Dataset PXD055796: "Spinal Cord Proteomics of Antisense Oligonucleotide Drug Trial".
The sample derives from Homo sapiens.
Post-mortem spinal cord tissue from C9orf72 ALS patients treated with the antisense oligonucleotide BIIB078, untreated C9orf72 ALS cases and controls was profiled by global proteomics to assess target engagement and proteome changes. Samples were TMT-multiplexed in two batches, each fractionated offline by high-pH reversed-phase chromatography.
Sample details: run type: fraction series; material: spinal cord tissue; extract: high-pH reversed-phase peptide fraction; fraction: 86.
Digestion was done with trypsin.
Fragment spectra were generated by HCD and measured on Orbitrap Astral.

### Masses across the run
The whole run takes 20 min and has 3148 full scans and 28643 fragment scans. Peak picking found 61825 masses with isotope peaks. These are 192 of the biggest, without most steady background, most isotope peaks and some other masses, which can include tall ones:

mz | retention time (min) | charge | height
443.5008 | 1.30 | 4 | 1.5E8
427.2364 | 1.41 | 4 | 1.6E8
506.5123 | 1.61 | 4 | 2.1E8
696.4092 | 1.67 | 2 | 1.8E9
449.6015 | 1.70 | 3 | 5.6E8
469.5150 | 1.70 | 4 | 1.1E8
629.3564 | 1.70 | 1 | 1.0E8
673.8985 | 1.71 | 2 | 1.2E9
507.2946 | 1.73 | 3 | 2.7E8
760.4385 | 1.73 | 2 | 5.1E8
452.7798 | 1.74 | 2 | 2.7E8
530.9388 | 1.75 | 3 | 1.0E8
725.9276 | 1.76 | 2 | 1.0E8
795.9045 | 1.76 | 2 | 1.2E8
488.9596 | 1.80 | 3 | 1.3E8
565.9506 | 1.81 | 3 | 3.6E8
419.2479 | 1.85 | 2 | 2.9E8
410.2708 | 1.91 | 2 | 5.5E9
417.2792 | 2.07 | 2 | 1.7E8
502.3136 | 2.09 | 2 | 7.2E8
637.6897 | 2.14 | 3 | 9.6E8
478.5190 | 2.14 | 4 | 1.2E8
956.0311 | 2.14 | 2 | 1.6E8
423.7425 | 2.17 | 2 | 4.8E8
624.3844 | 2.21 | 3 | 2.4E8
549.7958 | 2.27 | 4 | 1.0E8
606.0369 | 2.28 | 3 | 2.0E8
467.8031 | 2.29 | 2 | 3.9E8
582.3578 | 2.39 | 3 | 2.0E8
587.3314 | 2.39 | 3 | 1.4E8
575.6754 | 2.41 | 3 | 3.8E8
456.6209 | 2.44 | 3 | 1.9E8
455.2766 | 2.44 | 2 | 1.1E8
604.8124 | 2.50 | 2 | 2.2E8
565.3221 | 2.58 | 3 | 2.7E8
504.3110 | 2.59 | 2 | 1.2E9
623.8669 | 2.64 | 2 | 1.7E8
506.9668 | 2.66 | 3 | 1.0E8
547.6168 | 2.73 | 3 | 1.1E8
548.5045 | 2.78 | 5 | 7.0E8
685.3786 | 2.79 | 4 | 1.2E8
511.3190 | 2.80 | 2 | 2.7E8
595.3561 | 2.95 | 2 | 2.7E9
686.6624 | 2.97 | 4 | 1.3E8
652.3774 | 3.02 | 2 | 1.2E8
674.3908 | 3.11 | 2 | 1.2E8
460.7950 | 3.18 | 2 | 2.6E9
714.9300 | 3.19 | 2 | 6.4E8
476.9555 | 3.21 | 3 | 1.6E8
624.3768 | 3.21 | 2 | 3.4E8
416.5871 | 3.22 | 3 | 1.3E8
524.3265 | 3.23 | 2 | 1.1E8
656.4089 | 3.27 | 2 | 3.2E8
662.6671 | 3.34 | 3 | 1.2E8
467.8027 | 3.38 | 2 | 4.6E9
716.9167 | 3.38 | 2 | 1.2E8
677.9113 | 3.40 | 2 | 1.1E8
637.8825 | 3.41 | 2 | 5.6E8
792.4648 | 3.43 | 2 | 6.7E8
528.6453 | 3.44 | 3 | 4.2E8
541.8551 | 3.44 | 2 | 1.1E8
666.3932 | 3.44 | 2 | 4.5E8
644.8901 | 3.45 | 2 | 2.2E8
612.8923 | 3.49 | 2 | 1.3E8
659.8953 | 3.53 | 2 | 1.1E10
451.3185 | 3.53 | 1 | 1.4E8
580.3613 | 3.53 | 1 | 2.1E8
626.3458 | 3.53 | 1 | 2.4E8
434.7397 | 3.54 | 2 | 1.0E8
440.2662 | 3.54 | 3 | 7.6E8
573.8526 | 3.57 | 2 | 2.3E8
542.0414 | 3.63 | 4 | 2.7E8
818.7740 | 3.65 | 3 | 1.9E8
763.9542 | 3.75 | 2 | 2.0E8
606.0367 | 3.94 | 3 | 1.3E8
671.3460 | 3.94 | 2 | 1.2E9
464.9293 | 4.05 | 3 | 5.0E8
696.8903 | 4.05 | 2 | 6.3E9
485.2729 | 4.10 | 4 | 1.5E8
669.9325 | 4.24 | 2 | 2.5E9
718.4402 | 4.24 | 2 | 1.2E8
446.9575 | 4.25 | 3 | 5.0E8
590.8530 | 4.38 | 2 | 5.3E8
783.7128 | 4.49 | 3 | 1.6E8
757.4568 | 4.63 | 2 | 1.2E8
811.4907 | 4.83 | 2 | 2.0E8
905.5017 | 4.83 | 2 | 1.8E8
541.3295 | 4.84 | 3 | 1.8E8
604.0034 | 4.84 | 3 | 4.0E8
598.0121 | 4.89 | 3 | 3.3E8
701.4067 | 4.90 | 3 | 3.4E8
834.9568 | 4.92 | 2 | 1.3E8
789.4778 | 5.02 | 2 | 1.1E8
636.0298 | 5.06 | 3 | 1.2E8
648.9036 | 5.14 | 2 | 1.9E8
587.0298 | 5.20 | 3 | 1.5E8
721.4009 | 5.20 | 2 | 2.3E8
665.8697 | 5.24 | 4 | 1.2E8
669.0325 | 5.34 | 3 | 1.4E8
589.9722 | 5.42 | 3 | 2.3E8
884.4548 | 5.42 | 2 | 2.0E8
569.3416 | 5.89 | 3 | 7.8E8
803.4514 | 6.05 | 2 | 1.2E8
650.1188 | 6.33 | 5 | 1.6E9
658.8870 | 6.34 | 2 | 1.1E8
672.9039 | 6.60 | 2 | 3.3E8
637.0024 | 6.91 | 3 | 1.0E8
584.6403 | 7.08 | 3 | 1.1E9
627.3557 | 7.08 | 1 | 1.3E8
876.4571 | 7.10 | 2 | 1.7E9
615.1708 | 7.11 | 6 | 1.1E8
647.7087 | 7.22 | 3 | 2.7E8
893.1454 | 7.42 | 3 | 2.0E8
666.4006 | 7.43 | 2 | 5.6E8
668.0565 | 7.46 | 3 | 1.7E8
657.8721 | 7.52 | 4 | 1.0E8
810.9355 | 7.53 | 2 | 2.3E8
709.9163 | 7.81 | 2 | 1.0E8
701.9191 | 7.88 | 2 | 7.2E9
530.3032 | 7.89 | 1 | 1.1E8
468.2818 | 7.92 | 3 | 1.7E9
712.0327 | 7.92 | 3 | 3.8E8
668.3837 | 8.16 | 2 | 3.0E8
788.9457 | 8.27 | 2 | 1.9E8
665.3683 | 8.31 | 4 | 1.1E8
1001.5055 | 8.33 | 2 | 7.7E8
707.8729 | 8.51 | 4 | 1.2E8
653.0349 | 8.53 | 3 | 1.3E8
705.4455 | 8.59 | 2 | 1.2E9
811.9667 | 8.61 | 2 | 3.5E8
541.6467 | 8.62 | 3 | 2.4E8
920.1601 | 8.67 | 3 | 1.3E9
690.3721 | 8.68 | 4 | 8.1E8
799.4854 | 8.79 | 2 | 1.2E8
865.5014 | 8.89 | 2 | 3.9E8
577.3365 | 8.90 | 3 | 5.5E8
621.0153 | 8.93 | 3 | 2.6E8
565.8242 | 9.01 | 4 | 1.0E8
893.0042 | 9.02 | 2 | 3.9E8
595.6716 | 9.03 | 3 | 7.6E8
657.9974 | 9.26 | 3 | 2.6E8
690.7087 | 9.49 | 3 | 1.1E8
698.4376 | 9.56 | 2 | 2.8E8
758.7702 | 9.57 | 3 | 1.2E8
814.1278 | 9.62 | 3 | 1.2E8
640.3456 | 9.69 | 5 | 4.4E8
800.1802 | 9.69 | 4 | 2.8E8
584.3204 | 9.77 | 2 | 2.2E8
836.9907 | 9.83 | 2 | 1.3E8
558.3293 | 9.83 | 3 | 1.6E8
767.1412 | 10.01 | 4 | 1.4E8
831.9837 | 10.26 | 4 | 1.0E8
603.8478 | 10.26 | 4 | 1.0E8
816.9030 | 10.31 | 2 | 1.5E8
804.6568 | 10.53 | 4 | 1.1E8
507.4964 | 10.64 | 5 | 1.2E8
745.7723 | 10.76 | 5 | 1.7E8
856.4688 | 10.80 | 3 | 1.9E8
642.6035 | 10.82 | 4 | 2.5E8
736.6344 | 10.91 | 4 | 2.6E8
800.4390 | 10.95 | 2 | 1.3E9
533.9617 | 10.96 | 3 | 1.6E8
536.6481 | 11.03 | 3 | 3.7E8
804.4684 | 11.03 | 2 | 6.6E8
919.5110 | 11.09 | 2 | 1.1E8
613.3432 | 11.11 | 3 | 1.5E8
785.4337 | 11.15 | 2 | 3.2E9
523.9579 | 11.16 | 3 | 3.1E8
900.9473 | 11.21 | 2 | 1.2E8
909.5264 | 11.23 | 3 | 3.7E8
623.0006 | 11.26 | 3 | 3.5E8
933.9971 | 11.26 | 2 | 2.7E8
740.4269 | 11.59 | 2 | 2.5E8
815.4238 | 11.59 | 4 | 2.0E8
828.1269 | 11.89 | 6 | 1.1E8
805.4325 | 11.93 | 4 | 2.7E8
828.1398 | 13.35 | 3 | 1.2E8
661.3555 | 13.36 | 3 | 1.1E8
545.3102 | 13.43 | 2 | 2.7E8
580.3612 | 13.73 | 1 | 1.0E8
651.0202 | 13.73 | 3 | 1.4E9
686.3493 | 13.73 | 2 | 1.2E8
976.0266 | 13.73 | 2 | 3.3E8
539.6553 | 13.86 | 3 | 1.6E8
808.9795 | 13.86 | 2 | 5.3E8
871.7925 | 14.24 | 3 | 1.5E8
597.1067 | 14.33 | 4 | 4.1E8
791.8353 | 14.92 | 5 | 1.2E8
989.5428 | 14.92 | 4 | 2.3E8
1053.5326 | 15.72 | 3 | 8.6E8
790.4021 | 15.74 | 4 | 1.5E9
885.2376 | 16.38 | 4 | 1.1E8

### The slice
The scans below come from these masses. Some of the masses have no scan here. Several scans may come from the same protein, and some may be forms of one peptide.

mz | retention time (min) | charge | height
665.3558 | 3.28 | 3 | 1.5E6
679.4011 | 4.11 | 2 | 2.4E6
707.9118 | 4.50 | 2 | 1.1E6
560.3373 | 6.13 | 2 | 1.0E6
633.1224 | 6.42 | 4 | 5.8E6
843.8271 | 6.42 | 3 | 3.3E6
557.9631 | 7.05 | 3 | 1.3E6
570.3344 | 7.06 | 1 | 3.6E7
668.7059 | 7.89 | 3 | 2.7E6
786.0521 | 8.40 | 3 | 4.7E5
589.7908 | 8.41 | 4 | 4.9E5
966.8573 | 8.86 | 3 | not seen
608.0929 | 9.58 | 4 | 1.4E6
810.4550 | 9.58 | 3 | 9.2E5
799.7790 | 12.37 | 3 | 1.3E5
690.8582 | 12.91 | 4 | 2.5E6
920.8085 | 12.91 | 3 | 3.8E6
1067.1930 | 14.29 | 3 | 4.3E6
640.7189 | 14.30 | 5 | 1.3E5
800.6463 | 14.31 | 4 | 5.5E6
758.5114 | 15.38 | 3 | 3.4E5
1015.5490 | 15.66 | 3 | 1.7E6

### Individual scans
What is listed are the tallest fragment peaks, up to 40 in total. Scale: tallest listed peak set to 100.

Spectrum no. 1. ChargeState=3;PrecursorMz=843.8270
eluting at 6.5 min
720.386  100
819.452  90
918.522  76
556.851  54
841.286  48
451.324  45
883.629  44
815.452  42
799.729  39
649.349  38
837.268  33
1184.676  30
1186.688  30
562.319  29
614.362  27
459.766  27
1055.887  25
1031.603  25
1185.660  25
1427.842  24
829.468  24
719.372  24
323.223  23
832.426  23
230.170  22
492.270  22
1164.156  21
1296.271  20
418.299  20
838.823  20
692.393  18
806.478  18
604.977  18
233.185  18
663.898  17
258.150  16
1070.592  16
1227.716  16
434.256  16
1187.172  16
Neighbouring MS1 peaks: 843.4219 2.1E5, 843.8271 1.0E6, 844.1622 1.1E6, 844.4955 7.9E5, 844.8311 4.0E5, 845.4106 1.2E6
Peptide matches:
1. [TMTpro]-EQSAVVLATVDNDK[TMTpro]K[TMTpro]	very high, 99%
Source protein: Regucalcin (RGN, Q15493)
Peak identities:
434.256 b1
451.324 y1
556.851 y4^2
562.319 b2
614.362 y5^2
649.349 b3
663.898 y6^2
692.393 a4
720.386 b4
806.478 y9^2
819.452 b5
883.629 y2
918.522 b6
1031.603 b7
1185.660 b9-H2O
1227.716 y5
1427.842 y7

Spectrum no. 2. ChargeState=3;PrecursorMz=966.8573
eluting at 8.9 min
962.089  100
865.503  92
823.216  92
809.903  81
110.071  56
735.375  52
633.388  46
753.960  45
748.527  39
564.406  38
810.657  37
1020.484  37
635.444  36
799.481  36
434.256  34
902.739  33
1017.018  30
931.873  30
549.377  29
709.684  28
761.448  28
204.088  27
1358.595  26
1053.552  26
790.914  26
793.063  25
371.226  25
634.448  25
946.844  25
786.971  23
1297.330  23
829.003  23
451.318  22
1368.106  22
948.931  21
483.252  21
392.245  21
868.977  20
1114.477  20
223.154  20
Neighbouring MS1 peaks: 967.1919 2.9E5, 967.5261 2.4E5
Peptide matches:
1. [TMTpro]-SQIQEYVDYNGGAGVQHIALK[TMTpro]	high, 90%
Source protein: 4-hydroxyphenylpyruvate dioxygenase (HPD, P32754)
Peak identities:
110.071 imm H
392.245 b1
451.318 y1
564.406 y2
633.388 b3
635.444 y3
748.527 y4
761.448 b4
1053.552 b6

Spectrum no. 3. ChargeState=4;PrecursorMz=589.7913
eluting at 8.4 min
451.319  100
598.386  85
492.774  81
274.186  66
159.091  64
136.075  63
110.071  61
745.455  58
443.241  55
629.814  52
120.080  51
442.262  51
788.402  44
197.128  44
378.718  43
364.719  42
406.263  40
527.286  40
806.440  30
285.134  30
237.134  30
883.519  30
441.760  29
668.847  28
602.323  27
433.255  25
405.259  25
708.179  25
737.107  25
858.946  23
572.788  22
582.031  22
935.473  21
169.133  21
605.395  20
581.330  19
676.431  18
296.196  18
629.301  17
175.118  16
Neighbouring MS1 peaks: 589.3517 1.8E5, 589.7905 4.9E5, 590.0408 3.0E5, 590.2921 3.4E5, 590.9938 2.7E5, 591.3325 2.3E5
Peptide matches:
1. [TMTpro]-GVTGHEVC[Carbamidomethyl]NYFWNVDVR	very high, 99%
Source protein: Ceramide transfer protein (CERT1, Q9Y5P4)
Peak identities:
110.071 imm H
120.080 imm F
136.075 imm Y
159.091 imm W
175.118 y1
274.186 y2
378.718 b5^2
443.241 b6^2
492.774 b7^2
572.788 b8^2
602.323 y5
629.814 b9^2
788.402 y6
935.473 y7

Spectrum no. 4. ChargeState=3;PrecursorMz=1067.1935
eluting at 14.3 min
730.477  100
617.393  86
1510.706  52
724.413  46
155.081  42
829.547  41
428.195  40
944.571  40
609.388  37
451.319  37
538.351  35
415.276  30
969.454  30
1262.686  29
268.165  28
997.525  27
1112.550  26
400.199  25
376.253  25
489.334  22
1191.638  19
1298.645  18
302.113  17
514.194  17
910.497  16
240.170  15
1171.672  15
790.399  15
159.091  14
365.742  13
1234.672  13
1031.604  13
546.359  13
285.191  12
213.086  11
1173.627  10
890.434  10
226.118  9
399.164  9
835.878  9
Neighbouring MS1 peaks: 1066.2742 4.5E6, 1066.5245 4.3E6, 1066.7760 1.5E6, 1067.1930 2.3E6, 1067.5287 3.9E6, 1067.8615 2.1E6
Peptide matches:
1. [TMTpro]-ALGALVDSC[Carbamidomethyl]APGLC[Carbamidomethyl]PDWDSWDASK[TMTpro]	very high, 99%
Source protein: Filamin-A (FLNA, P21333)
Peak identities:
155.081 int. PG
159.091 imm W
213.086 int. PD
226.118 int. APG
268.165 int. PGL
302.113 int. DW
376.253 b1
399.164 int. PDW
428.195 int. PGLC[Carbamidomethyl]
451.319 y1
489.334 b2
514.194 int. PDWD
538.351 y2
546.359 b3
609.388 y3
617.393 b4
724.413 y4
730.477 b5
829.547 b6
835.878 y11^2
910.497 y5
944.571 b7
969.454 y14^2
997.525 y6
1031.604 b8
1112.550 y7
1173.627 b9-H2O
1191.638 b9
1234.672 a10
1262.686 b10
1298.645 y8
1510.706 y10

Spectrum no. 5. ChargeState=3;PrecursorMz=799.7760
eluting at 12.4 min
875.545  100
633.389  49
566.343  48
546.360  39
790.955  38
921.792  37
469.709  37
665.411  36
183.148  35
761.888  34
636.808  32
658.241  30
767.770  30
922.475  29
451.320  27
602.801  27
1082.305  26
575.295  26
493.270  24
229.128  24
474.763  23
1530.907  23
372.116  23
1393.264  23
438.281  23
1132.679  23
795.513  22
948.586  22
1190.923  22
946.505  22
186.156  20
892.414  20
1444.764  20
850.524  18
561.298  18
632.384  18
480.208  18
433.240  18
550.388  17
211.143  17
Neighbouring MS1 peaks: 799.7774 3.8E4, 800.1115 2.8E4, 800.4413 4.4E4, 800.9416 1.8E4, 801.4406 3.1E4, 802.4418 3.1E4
Peptide matches:
1. [TMTpro]-GALSPGGFDDSTLPLVDK[TMTpro]	high, 90%
Source protein: Splicing regulator ARVCF (ARVCF, O00192)
Peak identities:
438.281 y5^2
451.320 y1
546.360 b3
566.343 y2
633.389 b4
665.411 y3
875.545 y5

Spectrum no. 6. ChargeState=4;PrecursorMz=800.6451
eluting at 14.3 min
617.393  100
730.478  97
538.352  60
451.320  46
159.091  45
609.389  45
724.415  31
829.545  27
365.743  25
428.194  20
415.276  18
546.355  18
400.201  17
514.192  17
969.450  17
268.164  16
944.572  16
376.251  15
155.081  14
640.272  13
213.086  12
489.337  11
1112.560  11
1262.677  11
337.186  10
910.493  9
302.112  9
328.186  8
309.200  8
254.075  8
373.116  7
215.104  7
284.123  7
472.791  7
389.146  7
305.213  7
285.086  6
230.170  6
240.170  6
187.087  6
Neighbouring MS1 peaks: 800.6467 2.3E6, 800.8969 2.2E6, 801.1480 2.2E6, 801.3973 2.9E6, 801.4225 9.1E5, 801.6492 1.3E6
The same neutral mass as scan 4, in a different charge state and at about the same time. The peaks in common include scan 4's b10, y1, y2, y3, y4, y5, y7 and y14^2.
Peptide matches:
1. [TMTpro]-ALGALVDSC[Carbamidomethyl]APGLC[Carbamidomethyl]PDWDSWDASK[TMTpro]	very high, 99%
Source protein: Filamin-A (FLNA, P21333)
Peak identities:
155.081 int. PG
159.091 imm W
213.086 int. PD
215.104 int. VD
268.164 int. PGL
302.112 int. DW
305.213 tag ion
328.186 int. LVD
373.116 int. C[Carbamidomethyl]PD
376.251 b1
389.146 int. WDS
428.194 int. PGLC[Carbamidomethyl]
451.320 y1
489.337 b2
514.192 int. PDWD
538.352 y2
546.355 b3
609.389 y3
617.393 b4
640.272 int. PGLC[Carbamidomethyl]PD
724.415 y4
730.478 b5
829.545 b6
910.493 y5
944.572 b7
969.450 y14^2
1112.560 y7
1262.677 b10

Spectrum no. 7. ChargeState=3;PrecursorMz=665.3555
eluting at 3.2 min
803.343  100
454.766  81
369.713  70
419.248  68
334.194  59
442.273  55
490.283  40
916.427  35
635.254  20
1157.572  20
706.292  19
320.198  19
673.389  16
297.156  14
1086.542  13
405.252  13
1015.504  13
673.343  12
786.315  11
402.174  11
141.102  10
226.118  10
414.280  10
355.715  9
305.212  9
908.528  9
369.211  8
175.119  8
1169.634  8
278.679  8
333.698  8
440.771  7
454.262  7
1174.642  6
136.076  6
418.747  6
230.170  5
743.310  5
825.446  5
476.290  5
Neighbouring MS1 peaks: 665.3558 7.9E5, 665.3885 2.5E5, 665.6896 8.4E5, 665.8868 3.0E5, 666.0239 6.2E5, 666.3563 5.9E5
Peptide matches:
1. [TMTpro]-HPQAVAAVLPAGGC[Carbamidomethyl]GER	very high, 99%
Source protein: D-ribitol-5-phosphate cytidylyltransferase (CRPPA, A4D126)
Peak identities:
175.119 y1
226.118 int. PQ
297.156 int. PQA
305.212 tag ion
334.194 b3^2
369.713 b4^2
402.174 y8^2
414.280 a1
419.248 b5^2
442.273 b1
454.766 b6^2
490.283 b7^2
635.254 y6
706.292 y7
786.315 y8-NH3
803.343 y8
908.528 b6
916.427 y9
1015.504 y10
1086.542 y11
1157.572 y12

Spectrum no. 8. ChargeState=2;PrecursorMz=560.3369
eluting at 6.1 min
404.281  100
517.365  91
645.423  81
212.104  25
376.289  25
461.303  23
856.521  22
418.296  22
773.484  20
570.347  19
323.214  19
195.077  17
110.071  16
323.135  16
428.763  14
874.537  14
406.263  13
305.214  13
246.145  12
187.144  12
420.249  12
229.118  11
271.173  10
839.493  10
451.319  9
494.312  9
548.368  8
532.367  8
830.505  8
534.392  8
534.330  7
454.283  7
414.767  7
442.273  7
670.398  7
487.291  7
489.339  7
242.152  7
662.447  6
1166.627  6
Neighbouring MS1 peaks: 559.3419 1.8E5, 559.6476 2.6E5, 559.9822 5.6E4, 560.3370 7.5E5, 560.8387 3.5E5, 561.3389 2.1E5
Peptide matches:
1. [TMTpro]-VLQQTLN	high, 95%
Source protein: Importin-7 (IPO7, O95373)
Peak identities:
229.118 y2-NH3
242.152 int. LQ
246.145 y2
305.214 tag ion
376.289 a1
404.281 b1
517.365 b2
645.423 b3
773.484 b4
856.521 b5-H2O
874.537 b5

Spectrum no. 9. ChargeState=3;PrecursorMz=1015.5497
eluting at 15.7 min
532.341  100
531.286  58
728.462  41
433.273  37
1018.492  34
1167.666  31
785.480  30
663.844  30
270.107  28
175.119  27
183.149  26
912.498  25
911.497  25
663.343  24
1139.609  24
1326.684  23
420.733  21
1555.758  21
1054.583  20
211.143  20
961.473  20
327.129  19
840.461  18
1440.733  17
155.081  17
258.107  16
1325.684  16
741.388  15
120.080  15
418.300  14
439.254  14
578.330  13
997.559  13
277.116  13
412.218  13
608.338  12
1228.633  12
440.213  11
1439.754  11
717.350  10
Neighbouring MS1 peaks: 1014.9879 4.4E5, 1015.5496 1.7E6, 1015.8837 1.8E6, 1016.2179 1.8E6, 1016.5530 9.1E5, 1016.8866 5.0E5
Peptide matches:
1. [TMTpro]-QVPVGPDGLPLLDGGPPLGPFADGALDR	very high, 99%
Source protein: Splicing regulator ARVCF (ARVCF, O00192)
Peak identities:
120.080 imm F
155.081 int. GP
175.119 y1
183.149 int. LP-CO
211.143 int. LP
270.107 int. GPD
327.129 int. GPDG
433.273 b1
439.254 int. PLLD
531.286 y5
532.341 b2
663.343 y13^2
663.844 y13^2 M+1
717.350 y7
728.462 b4
785.480 b5
961.473 y9
997.559 b7
1018.492 y10
1054.583 b8
1167.666 b9
1228.633 y12
1325.684 y13
1326.684 y13 M+1

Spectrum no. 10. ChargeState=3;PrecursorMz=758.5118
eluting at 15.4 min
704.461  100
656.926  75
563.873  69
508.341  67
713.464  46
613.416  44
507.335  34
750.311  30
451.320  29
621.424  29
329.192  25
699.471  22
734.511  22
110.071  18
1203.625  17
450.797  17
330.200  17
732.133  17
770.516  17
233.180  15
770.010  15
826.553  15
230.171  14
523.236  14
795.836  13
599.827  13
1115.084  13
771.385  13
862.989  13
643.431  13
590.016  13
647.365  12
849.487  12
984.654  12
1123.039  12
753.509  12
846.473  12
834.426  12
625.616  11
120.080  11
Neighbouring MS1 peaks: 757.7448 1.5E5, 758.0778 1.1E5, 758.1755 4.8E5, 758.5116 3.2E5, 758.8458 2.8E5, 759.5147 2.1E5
Peptide matches:
1. [TMTpro]-K[TMTpro]YILVSLILLGK[TMTpro] isolated at M+1	very high, 99%
Source protein: COP9 signalosome complex subunit 3 (COPS3, Q9UNS2)
Peak identities:
450.797 b2^2
451.320 y1
507.335 b3^2
508.341 y2
563.873 b4^2
613.416 b5^2
621.424 y3
656.926 b6^2
704.461 b7-H2O^2
713.464 b7^2
734.511 y4
770.010 b8^2
770.516 b8^2 M+1
826.553 b9^2

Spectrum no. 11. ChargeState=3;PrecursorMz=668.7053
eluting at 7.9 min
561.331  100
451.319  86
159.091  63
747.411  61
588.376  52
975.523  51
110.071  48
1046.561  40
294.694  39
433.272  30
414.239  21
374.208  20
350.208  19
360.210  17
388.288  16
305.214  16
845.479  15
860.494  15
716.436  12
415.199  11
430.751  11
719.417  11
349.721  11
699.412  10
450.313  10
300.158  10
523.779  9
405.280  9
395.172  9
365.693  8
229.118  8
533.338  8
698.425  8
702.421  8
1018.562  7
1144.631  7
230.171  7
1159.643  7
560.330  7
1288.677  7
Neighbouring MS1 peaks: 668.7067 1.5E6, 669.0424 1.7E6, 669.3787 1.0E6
Peptide matches:
1. [TMTpro]-QQWIDAIEQHK[TMTpro]	high, 90%
Source protein: Ceramide transfer protein (CERT1, Q9Y5P4)
Peak identities:
110.071 imm H
159.091 imm W
229.118 int. ID
294.694 y2^2
305.214 tag ion
350.208 y3-NH3^2
405.280 a1
414.239 y4-H2O^2
415.199 int. WID
433.272 b1
451.319 y1
533.338 a2
561.331 b2
588.376 y2
698.425 y3-H2O
699.412 y3-NH3
716.436 y3
719.417 a3
747.411 b3
845.479 y4
860.494 b4
975.523 b5
1018.562 a6
1046.561 b6
1144.631 y7
1159.643 b7
1288.677 b8

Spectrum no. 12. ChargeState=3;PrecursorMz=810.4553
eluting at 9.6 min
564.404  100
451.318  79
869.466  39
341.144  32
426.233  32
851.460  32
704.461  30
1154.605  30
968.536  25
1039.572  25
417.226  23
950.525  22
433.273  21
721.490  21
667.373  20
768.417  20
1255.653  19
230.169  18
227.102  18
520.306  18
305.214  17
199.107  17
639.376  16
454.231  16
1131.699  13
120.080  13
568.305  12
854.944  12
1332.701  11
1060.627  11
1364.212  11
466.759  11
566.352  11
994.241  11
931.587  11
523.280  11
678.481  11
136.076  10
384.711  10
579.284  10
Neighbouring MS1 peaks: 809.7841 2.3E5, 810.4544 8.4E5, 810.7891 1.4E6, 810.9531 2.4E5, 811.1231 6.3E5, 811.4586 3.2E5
Peptide matches:
1. [TMTpro]-QSFTTVADTPEN[Deamidated]LRLK[TMTpro]	high, 90%
Source protein: Isoform 2 of Nebulette (NEBL, O76041-2)
Peak identities:
120.080 imm F
199.107 int. TP
227.102 int. PE
305.214 tag ion
433.273 b1
451.318 y1
520.306 b2
564.404 y2
639.376 a3
667.373 b3
768.417 b4
851.460 b5-H2O
869.466 b5
931.587 y5-NH3
950.525 b6-H2O
968.536 b6
1039.572 b7
1060.627 y6-NH3
1154.605 b8
1255.653 b9

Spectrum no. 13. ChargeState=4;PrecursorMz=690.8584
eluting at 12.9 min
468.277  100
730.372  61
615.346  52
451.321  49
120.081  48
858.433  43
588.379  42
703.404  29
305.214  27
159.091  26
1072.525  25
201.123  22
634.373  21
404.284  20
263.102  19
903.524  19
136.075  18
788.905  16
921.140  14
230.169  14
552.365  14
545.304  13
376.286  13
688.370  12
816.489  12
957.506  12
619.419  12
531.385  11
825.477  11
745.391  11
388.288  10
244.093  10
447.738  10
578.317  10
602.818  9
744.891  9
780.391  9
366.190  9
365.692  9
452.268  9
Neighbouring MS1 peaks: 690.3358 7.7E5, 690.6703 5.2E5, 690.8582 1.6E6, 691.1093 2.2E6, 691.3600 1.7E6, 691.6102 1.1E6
Peptide matches:
1. [TMTpro]-YFDQVDISNGLDWSLDHK[TMTpro]	very high, 99%
Source protein: Regucalcin (RGN, Q15493)
Peak identities:
120.081 imm F
136.075 imm Y
159.091 imm W
201.123 int. IS
244.093 int. DQ
263.102 int. FD
305.214 tag ion
451.321 y1
452.268 y5^2
468.277 b1
545.304 y6^2
588.379 y2
602.818 y7^2
615.346 b2
703.404 y3
730.372 b3
744.891 y10^2
745.391 y10^2 M+1
816.489 y4
858.433 b4
903.524 y5
957.506 b5
1072.525 b6

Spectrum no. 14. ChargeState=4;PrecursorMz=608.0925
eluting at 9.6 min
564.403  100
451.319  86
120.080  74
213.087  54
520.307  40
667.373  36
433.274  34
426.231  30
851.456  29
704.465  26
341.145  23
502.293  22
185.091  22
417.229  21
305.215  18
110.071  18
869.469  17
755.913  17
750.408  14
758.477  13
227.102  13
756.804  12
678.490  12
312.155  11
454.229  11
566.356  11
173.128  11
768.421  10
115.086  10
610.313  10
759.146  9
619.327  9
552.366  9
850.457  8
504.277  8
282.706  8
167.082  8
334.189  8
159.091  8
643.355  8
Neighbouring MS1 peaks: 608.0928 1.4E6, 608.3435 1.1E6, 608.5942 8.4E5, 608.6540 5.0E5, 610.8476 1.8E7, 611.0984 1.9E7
Peptide matches:
1. [TMTpro]-QSFTTVADTPENLR[Deamidated]LK[TMTpro]	low, 40%
2. something unlisted	low, 60%
Source protein: Isoform 2 of Nebulette (NEBL, O76041-2), if the peptide is right
Peak identities:
120.080 imm F
227.102 int. PE
282.706 y2^2
305.215 tag ion
341.145 int. PEN
433.274 b1
451.319 y1
454.229 int. PENL
502.293 b2-H2O
520.307 b2
564.403 y2
667.373 b3
704.465 y3-NH3
750.408 b4-H2O
768.421 b4
851.456 b5-H2O
869.469 b5

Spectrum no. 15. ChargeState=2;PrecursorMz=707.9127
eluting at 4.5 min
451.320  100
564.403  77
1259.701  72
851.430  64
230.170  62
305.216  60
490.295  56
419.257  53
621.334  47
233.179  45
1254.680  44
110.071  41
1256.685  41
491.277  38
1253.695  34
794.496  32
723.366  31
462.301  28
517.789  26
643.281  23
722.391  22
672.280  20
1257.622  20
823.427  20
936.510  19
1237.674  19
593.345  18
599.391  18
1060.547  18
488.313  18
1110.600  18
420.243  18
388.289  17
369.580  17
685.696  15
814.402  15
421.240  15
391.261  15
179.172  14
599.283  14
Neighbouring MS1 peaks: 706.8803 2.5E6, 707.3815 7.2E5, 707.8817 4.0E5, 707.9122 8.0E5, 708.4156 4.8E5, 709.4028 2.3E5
Peptide matches:
1. [TMTpro]-NAMTELK[TMTpro]	very high, 99%
Source protein: Ceramide transfer protein (CERT1, Q9Y5P4)
Peak identities:
305.216 tag ion
391.261 a1
419.257 b1
451.320 y1
462.301 a2
490.295 b2
564.403 y2
593.345 a3
621.334 b3
722.391 b4
794.496 y4
823.427 a5
851.430 b5

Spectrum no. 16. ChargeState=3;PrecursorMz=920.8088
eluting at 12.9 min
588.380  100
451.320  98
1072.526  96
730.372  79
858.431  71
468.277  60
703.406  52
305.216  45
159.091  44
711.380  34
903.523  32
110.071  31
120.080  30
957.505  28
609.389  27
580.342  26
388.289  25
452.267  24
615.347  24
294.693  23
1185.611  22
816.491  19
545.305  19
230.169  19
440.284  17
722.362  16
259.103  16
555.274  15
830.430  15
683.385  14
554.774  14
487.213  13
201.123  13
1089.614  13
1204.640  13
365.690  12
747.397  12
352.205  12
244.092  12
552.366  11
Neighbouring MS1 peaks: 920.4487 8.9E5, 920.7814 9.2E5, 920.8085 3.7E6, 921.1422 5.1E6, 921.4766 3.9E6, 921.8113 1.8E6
The same neutral mass as scan 13, at another charge and at about the same time. Recurring here: scan 13's b6, y1, y2, y3, y4, y5, y5^2 and y6^2.
Peptide matches:
1. [TMTpro]-YFDQVDISNGLDWSLDHK[TMTpro]	very high, 99%
Source protein: Regucalcin (RGN, Q15493)
Peak identities:
110.071 imm H
120.080 imm F
159.091 imm W
201.123 int. IS
244.092 int. DQ
259.103 int. SNG
294.693 y2^2
305.216 tag ion
352.205 y3^2
440.284 a1
451.320 y1
452.267 y5^2
468.277 b1
545.305 y6^2
588.380 y2
615.347 b2
703.406 y3
730.372 b3
816.491 y4
858.431 b4
903.523 y5
957.505 b5
1072.526 b6
1185.611 b7
1204.640 y7

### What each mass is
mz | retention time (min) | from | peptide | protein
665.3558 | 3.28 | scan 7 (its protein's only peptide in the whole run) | [TMTpro]-HPQAVAAVLPAGGC[Carbamidomethyl]GER | CRPPA (rests on one peptide)
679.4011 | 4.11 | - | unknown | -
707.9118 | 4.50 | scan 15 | [TMTpro]-NAMTELK[TMTpro] | CERT1
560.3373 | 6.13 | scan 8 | [TMTpro]-VLQQTLN | IPO7
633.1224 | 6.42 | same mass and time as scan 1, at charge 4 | [TMTpro]-EQSAVVLATVDNDK[TMTpro]K[TMTpro] | RGN
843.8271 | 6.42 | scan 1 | [TMTpro]-EQSAVVLATVDNDK[TMTpro]K[TMTpro] | RGN
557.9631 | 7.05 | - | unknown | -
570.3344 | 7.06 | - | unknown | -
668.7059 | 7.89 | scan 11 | [TMTpro]-QQWIDAIEQHK[TMTpro] | CERT1
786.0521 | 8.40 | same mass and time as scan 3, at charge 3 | [TMTpro]-GVTGHEVC[Carbamidomethyl]NYFWNVDVR | CERT1
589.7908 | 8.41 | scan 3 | [TMTpro]-GVTGHEVC[Carbamidomethyl]NYFWNVDVR | CERT1
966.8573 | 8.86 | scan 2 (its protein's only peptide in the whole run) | [TMTpro]-SQIQEYVDYNGGAGVQHIALK[TMTpro] | HPD (rests on one peptide)
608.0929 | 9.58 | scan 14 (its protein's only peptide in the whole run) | [TMTpro]-QSFTTVADTPENLR[Deamidated]LK[TMTpro] (only a guess) | NEBL, if the peptide is right (rests on one peptide)
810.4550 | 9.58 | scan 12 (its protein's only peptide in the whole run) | [TMTpro]-QSFTTVADTPEN[Deamidated]LRLK[TMTpro] | NEBL (rests on one peptide)
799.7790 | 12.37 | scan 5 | [TMTpro]-GALSPGGFDDSTLPLVDK[TMTpro] | ARVCF
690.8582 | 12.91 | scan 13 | [TMTpro]-YFDQVDISNGLDWSLDHK[TMTpro] | RGN
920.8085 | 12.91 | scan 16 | [TMTpro]-YFDQVDISNGLDWSLDHK[TMTpro] | RGN
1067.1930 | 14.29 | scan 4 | [TMTpro]-ALGALVDSC[Carbamidomethyl]APGLC[Carbamidomethyl]PDWDSWDASK[TMTpro] | FLNA
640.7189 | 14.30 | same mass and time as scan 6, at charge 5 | [TMTpro]-ALGALVDSC[Carbamidomethyl]APGLC[Carbamidomethyl]PDWDSWDASK[TMTpro] | FLNA
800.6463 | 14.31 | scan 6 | [TMTpro]-ALGALVDSC[Carbamidomethyl]APGLC[Carbamidomethyl]PDWDSWDASK[TMTpro] | FLNA
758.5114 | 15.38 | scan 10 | [TMTpro]-K[TMTpro]YILVSLILLGK[TMTpro] isolated at M+1 | COPS3
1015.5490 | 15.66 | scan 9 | [TMTpro]-QVPVGPDGLPLLDGGPPLGPFADGALDR | ARVCF

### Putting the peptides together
- Scans 1, 13 and 16: 2 peptides of Regucalcin (RGN, Q15493). These scans cover residues 84-98 and 146-163 of its 299 residues.
- Scans 3, 11 and 15: 3 peptides of Ceramide transfer protein (CERT1, Q9Y5P4). These scans cover residues 106-116, 293-299 and 452-468 of its 624 residues.
- Scans 5 and 9: 2 peptides of Splicing regulator ARVCF (ARVCF, O00192). These scans cover residues 138-165 and 861-878 of its 962 residues.